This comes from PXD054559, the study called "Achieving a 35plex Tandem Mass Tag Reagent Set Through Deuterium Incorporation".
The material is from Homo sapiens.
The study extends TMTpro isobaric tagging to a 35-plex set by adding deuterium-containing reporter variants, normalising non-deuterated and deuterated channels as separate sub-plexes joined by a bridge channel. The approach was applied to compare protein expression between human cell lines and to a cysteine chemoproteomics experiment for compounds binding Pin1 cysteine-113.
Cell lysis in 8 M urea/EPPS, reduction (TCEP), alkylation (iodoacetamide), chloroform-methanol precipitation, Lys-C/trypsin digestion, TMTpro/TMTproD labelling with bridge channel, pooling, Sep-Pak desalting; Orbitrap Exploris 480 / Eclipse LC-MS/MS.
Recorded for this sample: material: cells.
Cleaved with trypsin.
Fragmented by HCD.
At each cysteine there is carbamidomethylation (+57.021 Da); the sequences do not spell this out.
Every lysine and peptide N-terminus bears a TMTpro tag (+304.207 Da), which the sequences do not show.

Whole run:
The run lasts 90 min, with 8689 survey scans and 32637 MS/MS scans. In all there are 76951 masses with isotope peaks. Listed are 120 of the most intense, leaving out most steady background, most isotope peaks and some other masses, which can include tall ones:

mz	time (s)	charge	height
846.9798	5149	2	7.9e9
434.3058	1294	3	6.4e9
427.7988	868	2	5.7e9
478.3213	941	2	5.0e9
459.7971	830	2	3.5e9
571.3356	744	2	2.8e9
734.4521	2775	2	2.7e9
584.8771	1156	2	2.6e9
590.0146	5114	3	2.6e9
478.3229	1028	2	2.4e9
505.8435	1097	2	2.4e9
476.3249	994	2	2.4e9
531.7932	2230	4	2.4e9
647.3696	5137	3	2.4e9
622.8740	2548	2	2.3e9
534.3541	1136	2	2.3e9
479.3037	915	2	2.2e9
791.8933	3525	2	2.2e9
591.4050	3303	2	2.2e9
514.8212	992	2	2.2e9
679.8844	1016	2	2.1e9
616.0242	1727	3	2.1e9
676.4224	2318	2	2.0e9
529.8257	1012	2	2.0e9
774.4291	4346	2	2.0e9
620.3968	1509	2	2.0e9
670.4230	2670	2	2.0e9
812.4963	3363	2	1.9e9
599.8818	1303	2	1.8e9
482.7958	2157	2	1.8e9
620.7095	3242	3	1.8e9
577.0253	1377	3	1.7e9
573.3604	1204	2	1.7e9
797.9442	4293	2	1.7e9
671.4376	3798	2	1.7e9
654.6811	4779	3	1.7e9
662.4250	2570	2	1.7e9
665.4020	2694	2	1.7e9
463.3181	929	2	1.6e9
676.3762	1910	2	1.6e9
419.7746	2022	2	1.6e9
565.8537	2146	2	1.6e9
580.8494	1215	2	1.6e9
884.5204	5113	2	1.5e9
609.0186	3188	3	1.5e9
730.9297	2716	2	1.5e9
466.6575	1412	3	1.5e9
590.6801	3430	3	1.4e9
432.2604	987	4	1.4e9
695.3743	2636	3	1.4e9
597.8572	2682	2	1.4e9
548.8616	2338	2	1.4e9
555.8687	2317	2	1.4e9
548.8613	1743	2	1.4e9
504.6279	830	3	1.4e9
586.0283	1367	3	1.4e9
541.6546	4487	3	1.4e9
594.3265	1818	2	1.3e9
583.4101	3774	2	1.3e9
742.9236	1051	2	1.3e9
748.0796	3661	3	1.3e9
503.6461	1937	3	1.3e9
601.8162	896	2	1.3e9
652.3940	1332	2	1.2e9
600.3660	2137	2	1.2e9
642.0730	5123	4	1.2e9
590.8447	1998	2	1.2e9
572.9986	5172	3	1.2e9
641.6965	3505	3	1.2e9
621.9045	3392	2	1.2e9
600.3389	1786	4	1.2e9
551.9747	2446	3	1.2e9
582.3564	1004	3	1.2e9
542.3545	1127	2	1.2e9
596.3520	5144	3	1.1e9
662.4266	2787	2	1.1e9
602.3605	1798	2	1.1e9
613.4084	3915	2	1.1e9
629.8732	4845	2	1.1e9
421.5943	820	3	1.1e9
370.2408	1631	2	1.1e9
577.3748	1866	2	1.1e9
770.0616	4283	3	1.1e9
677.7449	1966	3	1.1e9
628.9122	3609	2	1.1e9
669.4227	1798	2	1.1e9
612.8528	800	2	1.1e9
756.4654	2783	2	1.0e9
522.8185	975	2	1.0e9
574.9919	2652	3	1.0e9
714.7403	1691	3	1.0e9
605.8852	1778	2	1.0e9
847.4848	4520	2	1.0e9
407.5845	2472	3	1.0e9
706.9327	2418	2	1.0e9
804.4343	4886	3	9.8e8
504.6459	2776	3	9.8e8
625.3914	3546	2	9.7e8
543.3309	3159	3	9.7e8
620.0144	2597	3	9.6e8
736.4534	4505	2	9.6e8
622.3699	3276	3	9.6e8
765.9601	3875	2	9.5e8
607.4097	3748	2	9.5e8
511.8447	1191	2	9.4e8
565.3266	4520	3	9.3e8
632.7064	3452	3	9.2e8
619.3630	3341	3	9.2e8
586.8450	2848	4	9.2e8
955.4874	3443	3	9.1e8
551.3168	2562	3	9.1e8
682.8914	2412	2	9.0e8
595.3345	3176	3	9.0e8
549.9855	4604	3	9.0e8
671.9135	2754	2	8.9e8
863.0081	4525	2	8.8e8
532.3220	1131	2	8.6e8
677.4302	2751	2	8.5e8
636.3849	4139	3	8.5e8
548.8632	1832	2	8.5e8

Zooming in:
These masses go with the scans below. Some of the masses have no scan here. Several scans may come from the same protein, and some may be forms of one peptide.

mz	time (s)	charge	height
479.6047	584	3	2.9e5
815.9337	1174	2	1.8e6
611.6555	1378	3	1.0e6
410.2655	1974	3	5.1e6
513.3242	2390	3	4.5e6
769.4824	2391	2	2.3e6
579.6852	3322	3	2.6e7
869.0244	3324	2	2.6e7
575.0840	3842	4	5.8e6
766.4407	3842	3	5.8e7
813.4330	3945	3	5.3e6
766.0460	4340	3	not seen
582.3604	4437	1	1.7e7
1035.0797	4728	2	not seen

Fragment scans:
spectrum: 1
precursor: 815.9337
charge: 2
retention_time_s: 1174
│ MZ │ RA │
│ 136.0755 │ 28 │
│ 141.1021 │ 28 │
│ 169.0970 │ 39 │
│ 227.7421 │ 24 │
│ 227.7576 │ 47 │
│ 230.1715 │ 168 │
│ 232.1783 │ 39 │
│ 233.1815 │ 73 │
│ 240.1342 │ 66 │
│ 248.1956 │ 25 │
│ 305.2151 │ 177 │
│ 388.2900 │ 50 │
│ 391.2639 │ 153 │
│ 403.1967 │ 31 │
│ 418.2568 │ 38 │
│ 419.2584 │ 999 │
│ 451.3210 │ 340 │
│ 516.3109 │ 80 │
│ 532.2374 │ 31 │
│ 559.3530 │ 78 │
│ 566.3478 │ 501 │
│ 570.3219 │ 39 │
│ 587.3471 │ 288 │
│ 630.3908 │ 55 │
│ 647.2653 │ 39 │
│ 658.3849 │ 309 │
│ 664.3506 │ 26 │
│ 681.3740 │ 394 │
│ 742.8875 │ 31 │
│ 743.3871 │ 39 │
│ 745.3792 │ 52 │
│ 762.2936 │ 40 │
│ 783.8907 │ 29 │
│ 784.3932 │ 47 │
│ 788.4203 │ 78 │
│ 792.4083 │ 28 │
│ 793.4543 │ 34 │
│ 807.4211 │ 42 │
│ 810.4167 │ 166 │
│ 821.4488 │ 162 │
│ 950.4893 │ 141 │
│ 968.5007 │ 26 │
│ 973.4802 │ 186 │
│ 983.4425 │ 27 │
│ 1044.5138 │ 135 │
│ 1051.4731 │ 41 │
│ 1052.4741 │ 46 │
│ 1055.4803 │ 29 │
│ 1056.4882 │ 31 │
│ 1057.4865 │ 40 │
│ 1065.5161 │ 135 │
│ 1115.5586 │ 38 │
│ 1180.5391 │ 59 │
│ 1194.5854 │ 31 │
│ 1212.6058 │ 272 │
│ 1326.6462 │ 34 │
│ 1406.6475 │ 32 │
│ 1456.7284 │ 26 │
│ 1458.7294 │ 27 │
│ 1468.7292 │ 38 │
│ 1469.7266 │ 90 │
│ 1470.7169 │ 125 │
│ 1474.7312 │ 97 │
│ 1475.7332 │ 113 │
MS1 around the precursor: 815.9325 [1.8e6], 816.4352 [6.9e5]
Assignment: NPAAYEN[Deamidated]DK, 99%
Annotation:
immonium Y: 136.0755
int PA-CO: 141.1021
int PA: 169.0970
int PAA: 240.1342
intact tag: 305.2151
a1+: 391.2639
int PAAY: 403.1967
b1+: 419.2584
y1+: 451.3210
b2+: 516.3109
int PAAYE: 532.2374
a3+: 559.3530
y2+: 566.3478
b3-NH3+: 570.3219
b3+: 587.3471
a4+: 630.3908
int PAAYEN[Deamidated]: 647.2653
b4+: 658.3849
y3-NH3+: 664.3506
y3+: 681.3740
y4-H2O+: 792.4083
a5+: 793.4543
precursor-NH3++: 807.4211
y4+: 810.4167
b5+: 821.4488
b6+: 950.4893
y5+: 973.4802
y6+: 1044.5138
b7+: 1065.5161
y7+: 1115.5586
b8+: 1180.5391
y8+: 1212.6058

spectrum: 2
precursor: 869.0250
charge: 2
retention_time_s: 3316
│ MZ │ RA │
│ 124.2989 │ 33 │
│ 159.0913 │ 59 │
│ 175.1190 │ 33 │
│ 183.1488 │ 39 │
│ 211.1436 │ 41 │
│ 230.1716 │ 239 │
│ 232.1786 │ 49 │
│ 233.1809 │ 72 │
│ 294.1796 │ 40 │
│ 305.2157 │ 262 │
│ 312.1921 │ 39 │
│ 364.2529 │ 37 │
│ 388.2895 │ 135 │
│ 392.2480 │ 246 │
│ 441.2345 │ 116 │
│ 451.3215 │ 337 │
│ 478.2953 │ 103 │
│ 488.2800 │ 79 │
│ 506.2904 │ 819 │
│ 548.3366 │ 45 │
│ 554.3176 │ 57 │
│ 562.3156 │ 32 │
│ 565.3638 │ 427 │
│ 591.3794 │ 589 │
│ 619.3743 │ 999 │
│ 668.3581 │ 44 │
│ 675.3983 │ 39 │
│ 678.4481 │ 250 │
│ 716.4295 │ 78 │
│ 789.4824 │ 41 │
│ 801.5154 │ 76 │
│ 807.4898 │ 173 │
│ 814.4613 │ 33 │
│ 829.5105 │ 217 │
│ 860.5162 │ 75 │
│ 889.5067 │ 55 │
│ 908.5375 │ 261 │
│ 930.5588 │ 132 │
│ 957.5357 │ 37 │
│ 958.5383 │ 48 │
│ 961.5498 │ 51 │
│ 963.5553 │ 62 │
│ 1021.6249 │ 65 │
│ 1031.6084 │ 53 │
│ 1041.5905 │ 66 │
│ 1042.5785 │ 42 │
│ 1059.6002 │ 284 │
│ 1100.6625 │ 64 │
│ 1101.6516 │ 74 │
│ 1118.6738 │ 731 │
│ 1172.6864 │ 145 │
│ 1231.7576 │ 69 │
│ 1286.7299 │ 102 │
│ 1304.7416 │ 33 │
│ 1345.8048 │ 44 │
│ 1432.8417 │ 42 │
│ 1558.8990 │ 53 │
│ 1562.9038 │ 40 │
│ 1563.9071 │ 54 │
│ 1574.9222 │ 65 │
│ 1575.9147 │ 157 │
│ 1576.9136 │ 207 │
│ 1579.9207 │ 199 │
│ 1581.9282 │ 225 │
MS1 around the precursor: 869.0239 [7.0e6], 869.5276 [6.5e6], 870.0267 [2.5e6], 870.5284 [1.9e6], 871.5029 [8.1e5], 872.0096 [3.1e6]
Assignment: SNLPLTEINK, 99%
Annotation:
int LP-CO: 183.1488
int LP: 211.1436
int PLT-H2O: 294.1796
intact tag: 305.2157
int PLT: 312.1921
a1+: 364.2529
b1+: 392.2480
int PLTE: 441.2345
y1+: 451.3215
a2+: 478.2953
b2-H2O+: 488.2800
b2+: 506.2904
y2-NH3+: 548.3366
int PLTEI: 554.3176
y2+: 565.3638
a3+: 591.3794
b3+: 619.3743
int PLTEIN: 668.3581
y3+: 678.4481
b4+: 716.4295
y4-H2O+: 789.4824
a5+: 801.5154
y4+: 807.4898
b5+: 829.5105
precursor-NH3++: 860.5162
y5+: 908.5375
b6+: 930.5588
y6+: 1021.6249
a7+: 1031.6084
b7-H2O+: 1041.5905
b7-NH3+: 1042.5785
b7+: 1059.6002
y7-H2O+: 1100.6625
y7-NH3+: 1101.6516
y7+: 1118.6738
b8+: 1172.6864
y8+: 1231.7576
b9+: 1286.7299
y9+: 1345.8048

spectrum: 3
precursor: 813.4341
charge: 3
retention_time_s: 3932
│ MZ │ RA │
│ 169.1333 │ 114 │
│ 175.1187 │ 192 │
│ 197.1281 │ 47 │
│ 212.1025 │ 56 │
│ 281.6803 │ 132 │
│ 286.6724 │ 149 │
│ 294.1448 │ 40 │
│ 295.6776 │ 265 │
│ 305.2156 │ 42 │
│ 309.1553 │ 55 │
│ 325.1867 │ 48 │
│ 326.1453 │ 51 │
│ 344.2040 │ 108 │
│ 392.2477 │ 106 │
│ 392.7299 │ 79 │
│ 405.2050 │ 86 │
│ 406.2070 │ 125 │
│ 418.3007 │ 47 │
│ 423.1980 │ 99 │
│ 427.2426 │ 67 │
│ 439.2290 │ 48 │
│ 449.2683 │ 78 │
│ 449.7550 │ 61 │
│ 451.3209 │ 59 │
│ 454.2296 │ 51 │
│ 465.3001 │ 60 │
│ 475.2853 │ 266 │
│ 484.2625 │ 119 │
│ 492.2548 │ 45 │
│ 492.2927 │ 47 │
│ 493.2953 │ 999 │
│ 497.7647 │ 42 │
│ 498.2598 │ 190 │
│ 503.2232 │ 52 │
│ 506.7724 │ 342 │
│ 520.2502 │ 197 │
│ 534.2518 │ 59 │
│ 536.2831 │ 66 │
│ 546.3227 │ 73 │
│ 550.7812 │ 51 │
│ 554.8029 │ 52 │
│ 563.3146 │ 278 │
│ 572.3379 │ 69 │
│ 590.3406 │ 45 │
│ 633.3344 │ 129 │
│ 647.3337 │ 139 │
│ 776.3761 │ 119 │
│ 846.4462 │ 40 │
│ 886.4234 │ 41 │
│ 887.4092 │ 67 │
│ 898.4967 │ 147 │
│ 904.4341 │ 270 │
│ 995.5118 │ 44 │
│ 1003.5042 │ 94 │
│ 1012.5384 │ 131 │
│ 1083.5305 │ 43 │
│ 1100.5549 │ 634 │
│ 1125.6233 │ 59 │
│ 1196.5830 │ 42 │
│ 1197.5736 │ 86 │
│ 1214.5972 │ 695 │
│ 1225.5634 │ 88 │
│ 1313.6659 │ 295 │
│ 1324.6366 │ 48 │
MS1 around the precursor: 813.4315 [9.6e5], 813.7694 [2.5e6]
Assignment: STPPPNNLVNPVQELETER, 99%
Annotation:
int PV-CO: 169.1333
y1+: 175.1187
int PV: 197.1281
int PN: 212.1025
intact tag: 305.2156
int PPN: 309.1553
int PVQ: 325.1867
int PNN: 326.1453
b1+: 392.2477
y3+: 405.2050
int PPPN: 406.2070
int PPNN: 423.1980
int PNNL: 439.2290
int PVQE: 454.2296
a2+: 465.3001
b2-H2O+: 475.2853
b2+: 493.2953
int PPPNN: 520.2502
y4+: 534.2518
int PPNNL: 536.2831
y9++: 550.7812
b3-H2O+: 572.3379
b3+: 590.3406
int PPPNNL: 633.3344
y5+: 647.3337
y6+: 776.3761
y7-H2O+: 886.4234
y7-NH3+: 887.4092
b6+: 898.4967
y7+: 904.4341
b7-NH3+: 995.5118
y8+: 1003.5042
b7+: 1012.5384
y9-NH3+: 1083.5305
y9+: 1100.5549
b8+: 1125.6233
y10-H2O+: 1196.5830
y10-NH3+: 1197.5736
y10+: 1214.5972
y11+: 1313.6659

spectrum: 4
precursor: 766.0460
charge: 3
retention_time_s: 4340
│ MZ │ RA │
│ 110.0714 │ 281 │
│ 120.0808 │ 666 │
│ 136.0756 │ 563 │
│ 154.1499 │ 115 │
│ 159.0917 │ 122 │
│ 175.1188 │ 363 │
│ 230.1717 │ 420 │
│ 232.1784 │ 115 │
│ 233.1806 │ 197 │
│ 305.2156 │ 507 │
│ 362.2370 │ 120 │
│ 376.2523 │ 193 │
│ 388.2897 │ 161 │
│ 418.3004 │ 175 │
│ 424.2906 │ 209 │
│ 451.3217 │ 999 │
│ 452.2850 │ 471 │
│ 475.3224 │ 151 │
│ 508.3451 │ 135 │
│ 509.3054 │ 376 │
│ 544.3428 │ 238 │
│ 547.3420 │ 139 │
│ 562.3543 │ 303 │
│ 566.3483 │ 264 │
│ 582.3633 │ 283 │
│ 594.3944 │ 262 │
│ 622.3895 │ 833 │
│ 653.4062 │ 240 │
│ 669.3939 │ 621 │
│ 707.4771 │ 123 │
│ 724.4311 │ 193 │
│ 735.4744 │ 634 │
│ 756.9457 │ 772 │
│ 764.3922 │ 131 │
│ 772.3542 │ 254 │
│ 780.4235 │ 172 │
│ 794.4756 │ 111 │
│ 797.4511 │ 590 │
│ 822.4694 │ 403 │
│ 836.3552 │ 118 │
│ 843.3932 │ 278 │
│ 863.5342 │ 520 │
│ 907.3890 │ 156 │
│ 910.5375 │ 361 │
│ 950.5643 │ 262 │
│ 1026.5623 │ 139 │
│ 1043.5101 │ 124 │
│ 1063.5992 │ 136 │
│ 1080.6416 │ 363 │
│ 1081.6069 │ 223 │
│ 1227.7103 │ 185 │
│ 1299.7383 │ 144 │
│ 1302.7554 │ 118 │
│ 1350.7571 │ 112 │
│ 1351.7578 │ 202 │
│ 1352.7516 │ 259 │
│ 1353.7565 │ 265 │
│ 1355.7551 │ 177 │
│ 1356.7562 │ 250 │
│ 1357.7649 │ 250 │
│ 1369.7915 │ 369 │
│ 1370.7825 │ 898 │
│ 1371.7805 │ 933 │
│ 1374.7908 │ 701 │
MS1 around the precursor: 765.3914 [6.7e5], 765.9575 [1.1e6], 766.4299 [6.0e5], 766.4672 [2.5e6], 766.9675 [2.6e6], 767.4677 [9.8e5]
Assignment: GISPYFGYSIAGNM[Oxidation]DLDR, 90%
Annotation:
immonium F: 120.0808
immonium Y: 136.0756
y1+: 175.1188
intact tag: 305.2156
b1+: 362.2370
b2+: 475.3224
b3-H2O+: 544.3428
b3+: 562.3543
a5+: 794.4756
b5+: 822.4694
y7+: 836.3552
y8-CH4SO+: 843.3932
y8+: 907.3890
b7+: 1026.5623
y10-CH4SO+: 1043.5101
Likely also present: FGLIQSMK/2 at m/z 766.46, with y1+ 451.3217, b2+ 509.3054, y2+ 582.3633, b3+ 622.3895, y3+ 669.3939, b4+ 735.4744, y4+ 797.4511, b5+ 863.5342, y5+ 910.5375, b6+ 950.5643, y7+ 1080.6416, b7+ 1081.6069

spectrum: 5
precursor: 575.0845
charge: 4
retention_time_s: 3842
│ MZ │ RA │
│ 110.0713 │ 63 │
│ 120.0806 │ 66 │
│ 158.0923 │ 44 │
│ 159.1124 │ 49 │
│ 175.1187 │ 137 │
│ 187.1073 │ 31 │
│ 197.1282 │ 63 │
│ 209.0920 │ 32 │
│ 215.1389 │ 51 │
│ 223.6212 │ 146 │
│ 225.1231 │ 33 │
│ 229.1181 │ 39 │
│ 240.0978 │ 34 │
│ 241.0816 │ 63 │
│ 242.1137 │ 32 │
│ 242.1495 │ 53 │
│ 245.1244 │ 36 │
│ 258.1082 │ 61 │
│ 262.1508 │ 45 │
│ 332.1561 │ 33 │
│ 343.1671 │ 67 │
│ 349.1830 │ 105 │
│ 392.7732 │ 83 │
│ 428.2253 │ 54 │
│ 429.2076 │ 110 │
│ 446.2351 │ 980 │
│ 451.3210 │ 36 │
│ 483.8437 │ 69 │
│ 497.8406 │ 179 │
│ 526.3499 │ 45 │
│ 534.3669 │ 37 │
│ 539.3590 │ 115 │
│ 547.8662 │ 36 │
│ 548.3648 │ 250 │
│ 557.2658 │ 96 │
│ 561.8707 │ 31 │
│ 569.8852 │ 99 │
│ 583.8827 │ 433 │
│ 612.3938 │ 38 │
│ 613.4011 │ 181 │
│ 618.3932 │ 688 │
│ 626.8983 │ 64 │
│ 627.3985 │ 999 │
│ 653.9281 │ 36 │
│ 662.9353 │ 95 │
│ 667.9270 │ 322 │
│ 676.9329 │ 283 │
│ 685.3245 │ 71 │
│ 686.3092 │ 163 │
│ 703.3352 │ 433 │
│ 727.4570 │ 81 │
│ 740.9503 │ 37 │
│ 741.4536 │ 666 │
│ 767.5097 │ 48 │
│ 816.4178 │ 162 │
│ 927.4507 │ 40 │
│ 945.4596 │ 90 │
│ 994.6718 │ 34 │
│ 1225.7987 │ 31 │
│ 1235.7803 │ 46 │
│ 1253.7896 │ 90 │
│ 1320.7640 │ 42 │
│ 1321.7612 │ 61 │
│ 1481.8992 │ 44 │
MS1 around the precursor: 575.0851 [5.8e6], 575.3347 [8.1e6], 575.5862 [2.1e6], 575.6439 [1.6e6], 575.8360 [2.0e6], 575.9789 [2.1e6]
Assignment: LRPIPITASVEIQEPSSR, 99%
Annotation:
y1-NH3+: 158.0923
int SV-CO: 159.1124
y1+: 175.1187
int SV: 187.1073
int IT-H2O: 197.1282
int IT: 215.1389
y4++: 223.6212
int VE: 229.1181
int QE-H2O: 240.0978
int IQ: 242.1495
y2-NH3+: 245.1244
int QE: 258.1082
y2+: 262.1508
y3-NH3+: 332.1561
y6-H2O++: 343.1671
y3+: 349.1830
b4++: 392.7732
y4-H2O+: 428.2253
y4-NH3+: 429.2076
y4+: 446.2351
b6++: 497.8406
b7-H2O++: 539.3590
b7++: 548.3648
y5-H2O+: 557.2658
b8++: 583.8827
b9-H2O++: 618.3932
b9++: 627.3985
b10-H2O++: 667.9270
b10++: 676.9329
y6-H2O+: 685.3245
y6-NH3+: 686.3092
y6+: 703.3352
b11++: 741.4536
b4-NH3+: 767.5097
y7+: 816.4178
y8-H2O+: 927.4507
y8+: 945.4596
b6+: 994.6718
a9+: 1225.7987
b9-H2O+: 1235.7803
b9+: 1253.7896
b11+: 1481.8992

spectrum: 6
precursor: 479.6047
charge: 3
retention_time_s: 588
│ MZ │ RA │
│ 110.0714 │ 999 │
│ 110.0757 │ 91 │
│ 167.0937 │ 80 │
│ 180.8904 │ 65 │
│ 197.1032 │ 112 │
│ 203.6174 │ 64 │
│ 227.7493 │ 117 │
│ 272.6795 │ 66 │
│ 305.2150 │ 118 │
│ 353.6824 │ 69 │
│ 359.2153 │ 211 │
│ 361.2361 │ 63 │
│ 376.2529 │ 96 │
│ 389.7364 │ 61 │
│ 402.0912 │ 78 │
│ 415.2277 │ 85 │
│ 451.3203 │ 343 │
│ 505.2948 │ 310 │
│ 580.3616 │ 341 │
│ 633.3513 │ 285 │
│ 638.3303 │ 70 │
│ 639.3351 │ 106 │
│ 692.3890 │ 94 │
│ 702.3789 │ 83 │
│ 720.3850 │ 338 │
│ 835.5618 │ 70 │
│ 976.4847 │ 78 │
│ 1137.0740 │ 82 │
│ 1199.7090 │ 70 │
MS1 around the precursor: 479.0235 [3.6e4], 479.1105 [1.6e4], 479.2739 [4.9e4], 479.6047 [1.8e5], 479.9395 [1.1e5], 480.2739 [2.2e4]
Assignment: AEQSHEK, 90%
Annotation:
immonium H: 110.0714
intact tag: 305.2150
y3++: 359.2153
b1+: 376.2529
y1+: 451.3203
b2+: 505.2948
y2+: 580.3616
b3+: 633.3513
a4+: 692.3890
b4-H2O+: 702.3789
b4+: 720.3850

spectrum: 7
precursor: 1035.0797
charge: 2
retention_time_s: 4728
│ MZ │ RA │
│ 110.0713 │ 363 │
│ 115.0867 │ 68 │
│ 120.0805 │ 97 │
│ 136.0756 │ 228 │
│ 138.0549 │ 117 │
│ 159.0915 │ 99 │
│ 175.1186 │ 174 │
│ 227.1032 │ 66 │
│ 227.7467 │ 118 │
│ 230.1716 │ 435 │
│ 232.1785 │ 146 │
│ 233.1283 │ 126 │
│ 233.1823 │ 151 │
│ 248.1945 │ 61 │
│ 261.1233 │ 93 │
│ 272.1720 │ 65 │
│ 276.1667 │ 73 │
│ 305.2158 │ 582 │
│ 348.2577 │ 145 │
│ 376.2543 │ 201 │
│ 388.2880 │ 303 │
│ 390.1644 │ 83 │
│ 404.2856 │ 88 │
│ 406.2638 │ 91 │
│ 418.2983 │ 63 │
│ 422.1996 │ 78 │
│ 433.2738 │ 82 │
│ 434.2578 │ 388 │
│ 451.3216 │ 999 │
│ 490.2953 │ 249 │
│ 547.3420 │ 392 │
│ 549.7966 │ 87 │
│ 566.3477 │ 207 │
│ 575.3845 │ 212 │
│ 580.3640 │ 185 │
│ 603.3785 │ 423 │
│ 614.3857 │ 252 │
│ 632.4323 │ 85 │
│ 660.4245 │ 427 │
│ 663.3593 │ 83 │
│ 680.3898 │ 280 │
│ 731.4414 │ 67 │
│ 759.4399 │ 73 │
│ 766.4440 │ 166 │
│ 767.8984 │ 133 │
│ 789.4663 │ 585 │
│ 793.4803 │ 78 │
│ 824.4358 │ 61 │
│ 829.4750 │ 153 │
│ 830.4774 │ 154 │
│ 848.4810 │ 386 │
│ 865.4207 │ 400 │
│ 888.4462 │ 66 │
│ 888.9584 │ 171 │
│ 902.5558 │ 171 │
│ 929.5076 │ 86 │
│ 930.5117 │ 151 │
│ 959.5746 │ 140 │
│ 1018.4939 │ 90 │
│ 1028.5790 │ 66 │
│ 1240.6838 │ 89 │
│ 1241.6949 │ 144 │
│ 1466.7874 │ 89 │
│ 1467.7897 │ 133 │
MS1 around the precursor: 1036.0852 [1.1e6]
Assignment: AGGLPEPTLYWEK, 99%
Annotation:
immonium Y: 136.0756
immonium W: 159.0915
intact tag: 305.2158
a1+: 348.2577
b1+: 376.2543
b2+: 433.2738
y1+: 451.3216
b3+: 490.2953
a4+: 575.3845
y2+: 580.3640
b4+: 603.3785
y3+: 766.4440
b6+: 829.4750
b6+ isotope: 830.4774
y4+: 929.5076
y7+: 1240.6838
y9+: 1466.7874
y9+ isotope: 1467.7897

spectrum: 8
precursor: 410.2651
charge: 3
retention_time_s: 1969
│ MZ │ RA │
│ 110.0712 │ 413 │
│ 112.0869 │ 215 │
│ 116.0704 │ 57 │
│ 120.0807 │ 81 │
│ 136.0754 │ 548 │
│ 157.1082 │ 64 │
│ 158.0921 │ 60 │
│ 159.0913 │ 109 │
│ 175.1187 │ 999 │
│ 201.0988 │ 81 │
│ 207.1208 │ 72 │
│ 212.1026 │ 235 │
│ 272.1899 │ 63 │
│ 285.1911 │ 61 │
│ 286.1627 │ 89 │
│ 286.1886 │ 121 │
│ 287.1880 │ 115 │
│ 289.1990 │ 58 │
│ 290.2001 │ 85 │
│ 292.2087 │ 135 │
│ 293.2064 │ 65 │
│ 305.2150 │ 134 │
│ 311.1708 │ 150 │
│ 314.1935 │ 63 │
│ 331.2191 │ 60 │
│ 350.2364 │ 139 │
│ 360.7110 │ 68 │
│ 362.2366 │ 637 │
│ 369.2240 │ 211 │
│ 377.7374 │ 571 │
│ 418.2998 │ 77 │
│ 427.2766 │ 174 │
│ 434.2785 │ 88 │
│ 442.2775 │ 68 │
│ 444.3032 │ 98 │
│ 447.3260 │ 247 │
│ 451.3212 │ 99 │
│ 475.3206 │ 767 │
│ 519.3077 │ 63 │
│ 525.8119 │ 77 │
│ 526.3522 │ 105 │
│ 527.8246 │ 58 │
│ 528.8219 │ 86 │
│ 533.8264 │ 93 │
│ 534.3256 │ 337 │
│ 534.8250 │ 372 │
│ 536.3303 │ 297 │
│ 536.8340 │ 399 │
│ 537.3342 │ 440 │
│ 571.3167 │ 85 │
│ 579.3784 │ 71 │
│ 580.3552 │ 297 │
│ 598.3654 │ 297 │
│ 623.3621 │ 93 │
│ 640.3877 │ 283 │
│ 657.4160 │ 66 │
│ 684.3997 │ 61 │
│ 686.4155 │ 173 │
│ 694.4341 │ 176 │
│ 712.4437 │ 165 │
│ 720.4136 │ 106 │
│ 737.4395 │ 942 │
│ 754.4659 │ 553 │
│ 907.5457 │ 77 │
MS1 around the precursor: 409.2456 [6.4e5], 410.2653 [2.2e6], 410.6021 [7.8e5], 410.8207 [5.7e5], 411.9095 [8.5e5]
Assignment: GIPNVLRR, 99%
Annotation:
immonium R-NH3: 112.0869
y1-H2O+: 157.1082
y1-NH3+: 158.0921
y1+: 175.1187
int PN: 212.1026
y4++: 272.1899
intact tag: 305.2150
int PNV: 311.1708
y2-NH3+: 314.1935
y2+: 331.2191
b1+: 362.2366
y6-NH3++: 369.2240
y6++: 377.7374
y3-NH3+: 427.2766
y7++: 434.2785
y3+: 444.3032
a2+: 447.3260
b2+: 475.3206
y4-NH3+: 526.3522
int PNVLR: 580.3552
y5-NH3+: 640.3877
y5+: 657.4160
b4+: 686.4155
y6-NH3+: 737.4395
y6+: 754.4659

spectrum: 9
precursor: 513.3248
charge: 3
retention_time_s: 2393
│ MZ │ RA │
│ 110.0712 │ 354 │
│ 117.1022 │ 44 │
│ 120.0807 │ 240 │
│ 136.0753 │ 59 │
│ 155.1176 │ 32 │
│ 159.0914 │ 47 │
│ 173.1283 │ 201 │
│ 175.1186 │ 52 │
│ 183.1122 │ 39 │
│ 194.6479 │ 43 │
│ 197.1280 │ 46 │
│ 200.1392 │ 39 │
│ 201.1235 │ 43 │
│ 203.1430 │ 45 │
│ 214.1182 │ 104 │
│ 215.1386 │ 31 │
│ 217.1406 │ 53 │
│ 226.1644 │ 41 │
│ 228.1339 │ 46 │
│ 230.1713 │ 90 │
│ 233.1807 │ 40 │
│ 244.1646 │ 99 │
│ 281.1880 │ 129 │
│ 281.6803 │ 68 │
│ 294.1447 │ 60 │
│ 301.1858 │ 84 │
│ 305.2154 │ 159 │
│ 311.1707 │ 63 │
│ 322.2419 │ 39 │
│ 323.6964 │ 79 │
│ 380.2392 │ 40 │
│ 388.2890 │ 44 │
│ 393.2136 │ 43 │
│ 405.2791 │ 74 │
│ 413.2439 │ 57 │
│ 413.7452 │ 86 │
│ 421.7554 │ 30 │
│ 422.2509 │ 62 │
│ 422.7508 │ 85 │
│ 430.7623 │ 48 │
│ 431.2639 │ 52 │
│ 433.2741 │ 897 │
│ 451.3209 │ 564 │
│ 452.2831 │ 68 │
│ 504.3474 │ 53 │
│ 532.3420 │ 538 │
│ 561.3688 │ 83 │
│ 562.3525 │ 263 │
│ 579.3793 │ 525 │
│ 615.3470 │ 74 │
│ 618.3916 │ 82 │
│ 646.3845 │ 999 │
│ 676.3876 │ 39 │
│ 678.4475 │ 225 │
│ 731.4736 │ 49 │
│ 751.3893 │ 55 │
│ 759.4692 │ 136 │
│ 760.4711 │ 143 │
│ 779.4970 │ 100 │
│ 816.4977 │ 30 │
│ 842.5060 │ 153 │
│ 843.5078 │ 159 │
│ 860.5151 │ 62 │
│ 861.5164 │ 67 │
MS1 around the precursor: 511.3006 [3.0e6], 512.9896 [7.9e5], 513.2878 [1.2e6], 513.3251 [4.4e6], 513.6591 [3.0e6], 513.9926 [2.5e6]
Assignment: QVNITVQK, 99%
Annotation:
int TV-CO: 173.1283
int TV-H2O: 183.1122
int IT-H2O: 197.1280
int NI-CO: 200.1392
int TV: 201.1235
int VN: 214.1182
int IT: 215.1386
y1++: 226.1644
int NI: 228.1339
y2-NH3++: 281.6803
intact tag: 305.2154
a1+: 405.2791
b1+: 433.2741
y1+: 451.3209
a2+: 504.3474
b2+: 532.3420
y2-H2O+: 561.3688
y2-NH3+: 562.3525
y2+: 579.3793
a3+: 618.3916
b3+: 646.3845
y3+: 678.4475
a4+: 731.4736
b4+: 759.4692
y4+: 779.4970
b5-H2O+: 842.5060
b5-H2O+ isotope: 843.5078
b5+: 860.5151
b5+ isotope: 861.5164

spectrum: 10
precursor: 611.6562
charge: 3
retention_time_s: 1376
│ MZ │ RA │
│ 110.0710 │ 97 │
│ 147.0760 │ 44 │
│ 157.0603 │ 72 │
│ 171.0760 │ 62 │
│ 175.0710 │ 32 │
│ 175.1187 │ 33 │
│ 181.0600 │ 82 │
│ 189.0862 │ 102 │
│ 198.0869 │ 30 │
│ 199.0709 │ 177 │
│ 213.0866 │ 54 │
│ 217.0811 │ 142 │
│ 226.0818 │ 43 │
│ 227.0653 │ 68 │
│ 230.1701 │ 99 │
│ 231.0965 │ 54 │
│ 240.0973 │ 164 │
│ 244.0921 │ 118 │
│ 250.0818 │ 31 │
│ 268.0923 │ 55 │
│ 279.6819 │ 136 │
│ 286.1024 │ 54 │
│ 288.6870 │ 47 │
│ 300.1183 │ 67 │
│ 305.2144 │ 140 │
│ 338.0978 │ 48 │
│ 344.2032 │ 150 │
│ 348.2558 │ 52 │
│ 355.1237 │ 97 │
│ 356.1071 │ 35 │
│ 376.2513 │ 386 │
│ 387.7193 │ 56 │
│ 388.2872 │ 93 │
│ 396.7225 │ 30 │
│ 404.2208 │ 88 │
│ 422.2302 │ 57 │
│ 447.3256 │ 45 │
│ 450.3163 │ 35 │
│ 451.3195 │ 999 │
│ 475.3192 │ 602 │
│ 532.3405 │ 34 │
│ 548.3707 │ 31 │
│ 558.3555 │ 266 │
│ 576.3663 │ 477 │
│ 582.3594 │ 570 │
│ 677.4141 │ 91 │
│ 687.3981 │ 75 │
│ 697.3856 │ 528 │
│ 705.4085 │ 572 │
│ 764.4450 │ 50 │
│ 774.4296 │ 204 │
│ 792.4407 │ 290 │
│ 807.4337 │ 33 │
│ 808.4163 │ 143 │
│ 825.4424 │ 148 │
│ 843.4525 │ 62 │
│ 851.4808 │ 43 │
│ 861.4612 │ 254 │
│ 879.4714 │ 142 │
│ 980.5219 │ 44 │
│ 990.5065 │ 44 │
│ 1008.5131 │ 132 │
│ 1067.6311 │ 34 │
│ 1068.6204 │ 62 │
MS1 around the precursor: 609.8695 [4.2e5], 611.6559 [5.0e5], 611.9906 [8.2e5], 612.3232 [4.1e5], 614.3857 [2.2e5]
Assignment: AVTESSEQDMK, 99%
Annotation:
int SS-CO: 147.0760
int SS-H2O: 157.0603
int SS: 175.0710
int ES-CO: 189.0862
int ES-H2O: 199.0709
int TE-H2O: 213.0866
int ES: 217.0811
int TE: 231.0965
int QD: 244.0921
intact tag: 305.2144
a1+: 348.2558
b1+: 376.2513
y4-H2O++: 404.2208
a2+: 447.3256
y1+: 451.3195
b2+: 475.3192
a3+: 548.3707
b3-H2O+: 558.3555
b3+: 576.3663
y2+: 582.3594
a4+: 677.4141
b4-H2O+: 687.3981
y3+: 697.3856
b4+: 705.4085
a5+: 764.4450
b5-H2O+: 774.4296
b5+: 792.4407
y4-H2O+: 807.4337
y4-NH3+: 808.4163
y4+: 825.4424
a6+: 851.4808
b6-H2O+: 861.4612
b6+: 879.4714
a7+: 980.5219
b7-H2O+: 990.5065
b7+: 1008.5131

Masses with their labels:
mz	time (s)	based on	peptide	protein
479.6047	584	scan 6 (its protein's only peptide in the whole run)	AEQSHEK	DBNDD1 (rests on one peptide)
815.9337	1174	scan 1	NPAAYEN[Deamidated]DK	UQCRQ
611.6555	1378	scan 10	AVTESSEQDMK	EHBP1
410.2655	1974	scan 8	GIPNVLRR	UQCRQ
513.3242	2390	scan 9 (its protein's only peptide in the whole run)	QVNITVQK	HACD3 (rests on one peptide)
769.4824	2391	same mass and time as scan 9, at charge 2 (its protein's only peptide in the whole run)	QVNITVQK	HACD3 (rests on one peptide)
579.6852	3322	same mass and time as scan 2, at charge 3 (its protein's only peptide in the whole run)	SNLPLTEINK	POLR3F (rests on one peptide)
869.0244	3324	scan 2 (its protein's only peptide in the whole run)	SNLPLTEINK	POLR3F (rests on one peptide)
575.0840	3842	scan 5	LRPIPITASVEIQEPSSR	ITGA6
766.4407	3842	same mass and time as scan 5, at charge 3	LRPIPITASVEIQEPSSR	ITGA6
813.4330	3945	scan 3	STPPPNNLVNPVQELETER	EHBP1
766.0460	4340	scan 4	GISPYFGYSIAGNM[Oxidation]DLDR	ITGA6
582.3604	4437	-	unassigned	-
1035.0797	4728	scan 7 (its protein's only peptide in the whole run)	AGGLPEPTLYWEK	OBSL1 (rests on one peptide)

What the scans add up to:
- Scans 1 and 8: 2 peptides of Cytochrome b-c1 complex subunit 8 (UQCRQ, O14949). These scans cover residues 34-41 and 74-82 of its 82 residues.
- Scans 3 and 10: 2 peptides of EH domain-binding protein 1 (EHBP1, Q8NDI1). These scans cover residues 377-395 and 972-982 of its 1231 residues.
- Scans 4 and 5: 2 peptides of Integrin alpha-6 (ITGA6, P23229). These scans cover residues 466-483 and 616-633 of its 1130 residues.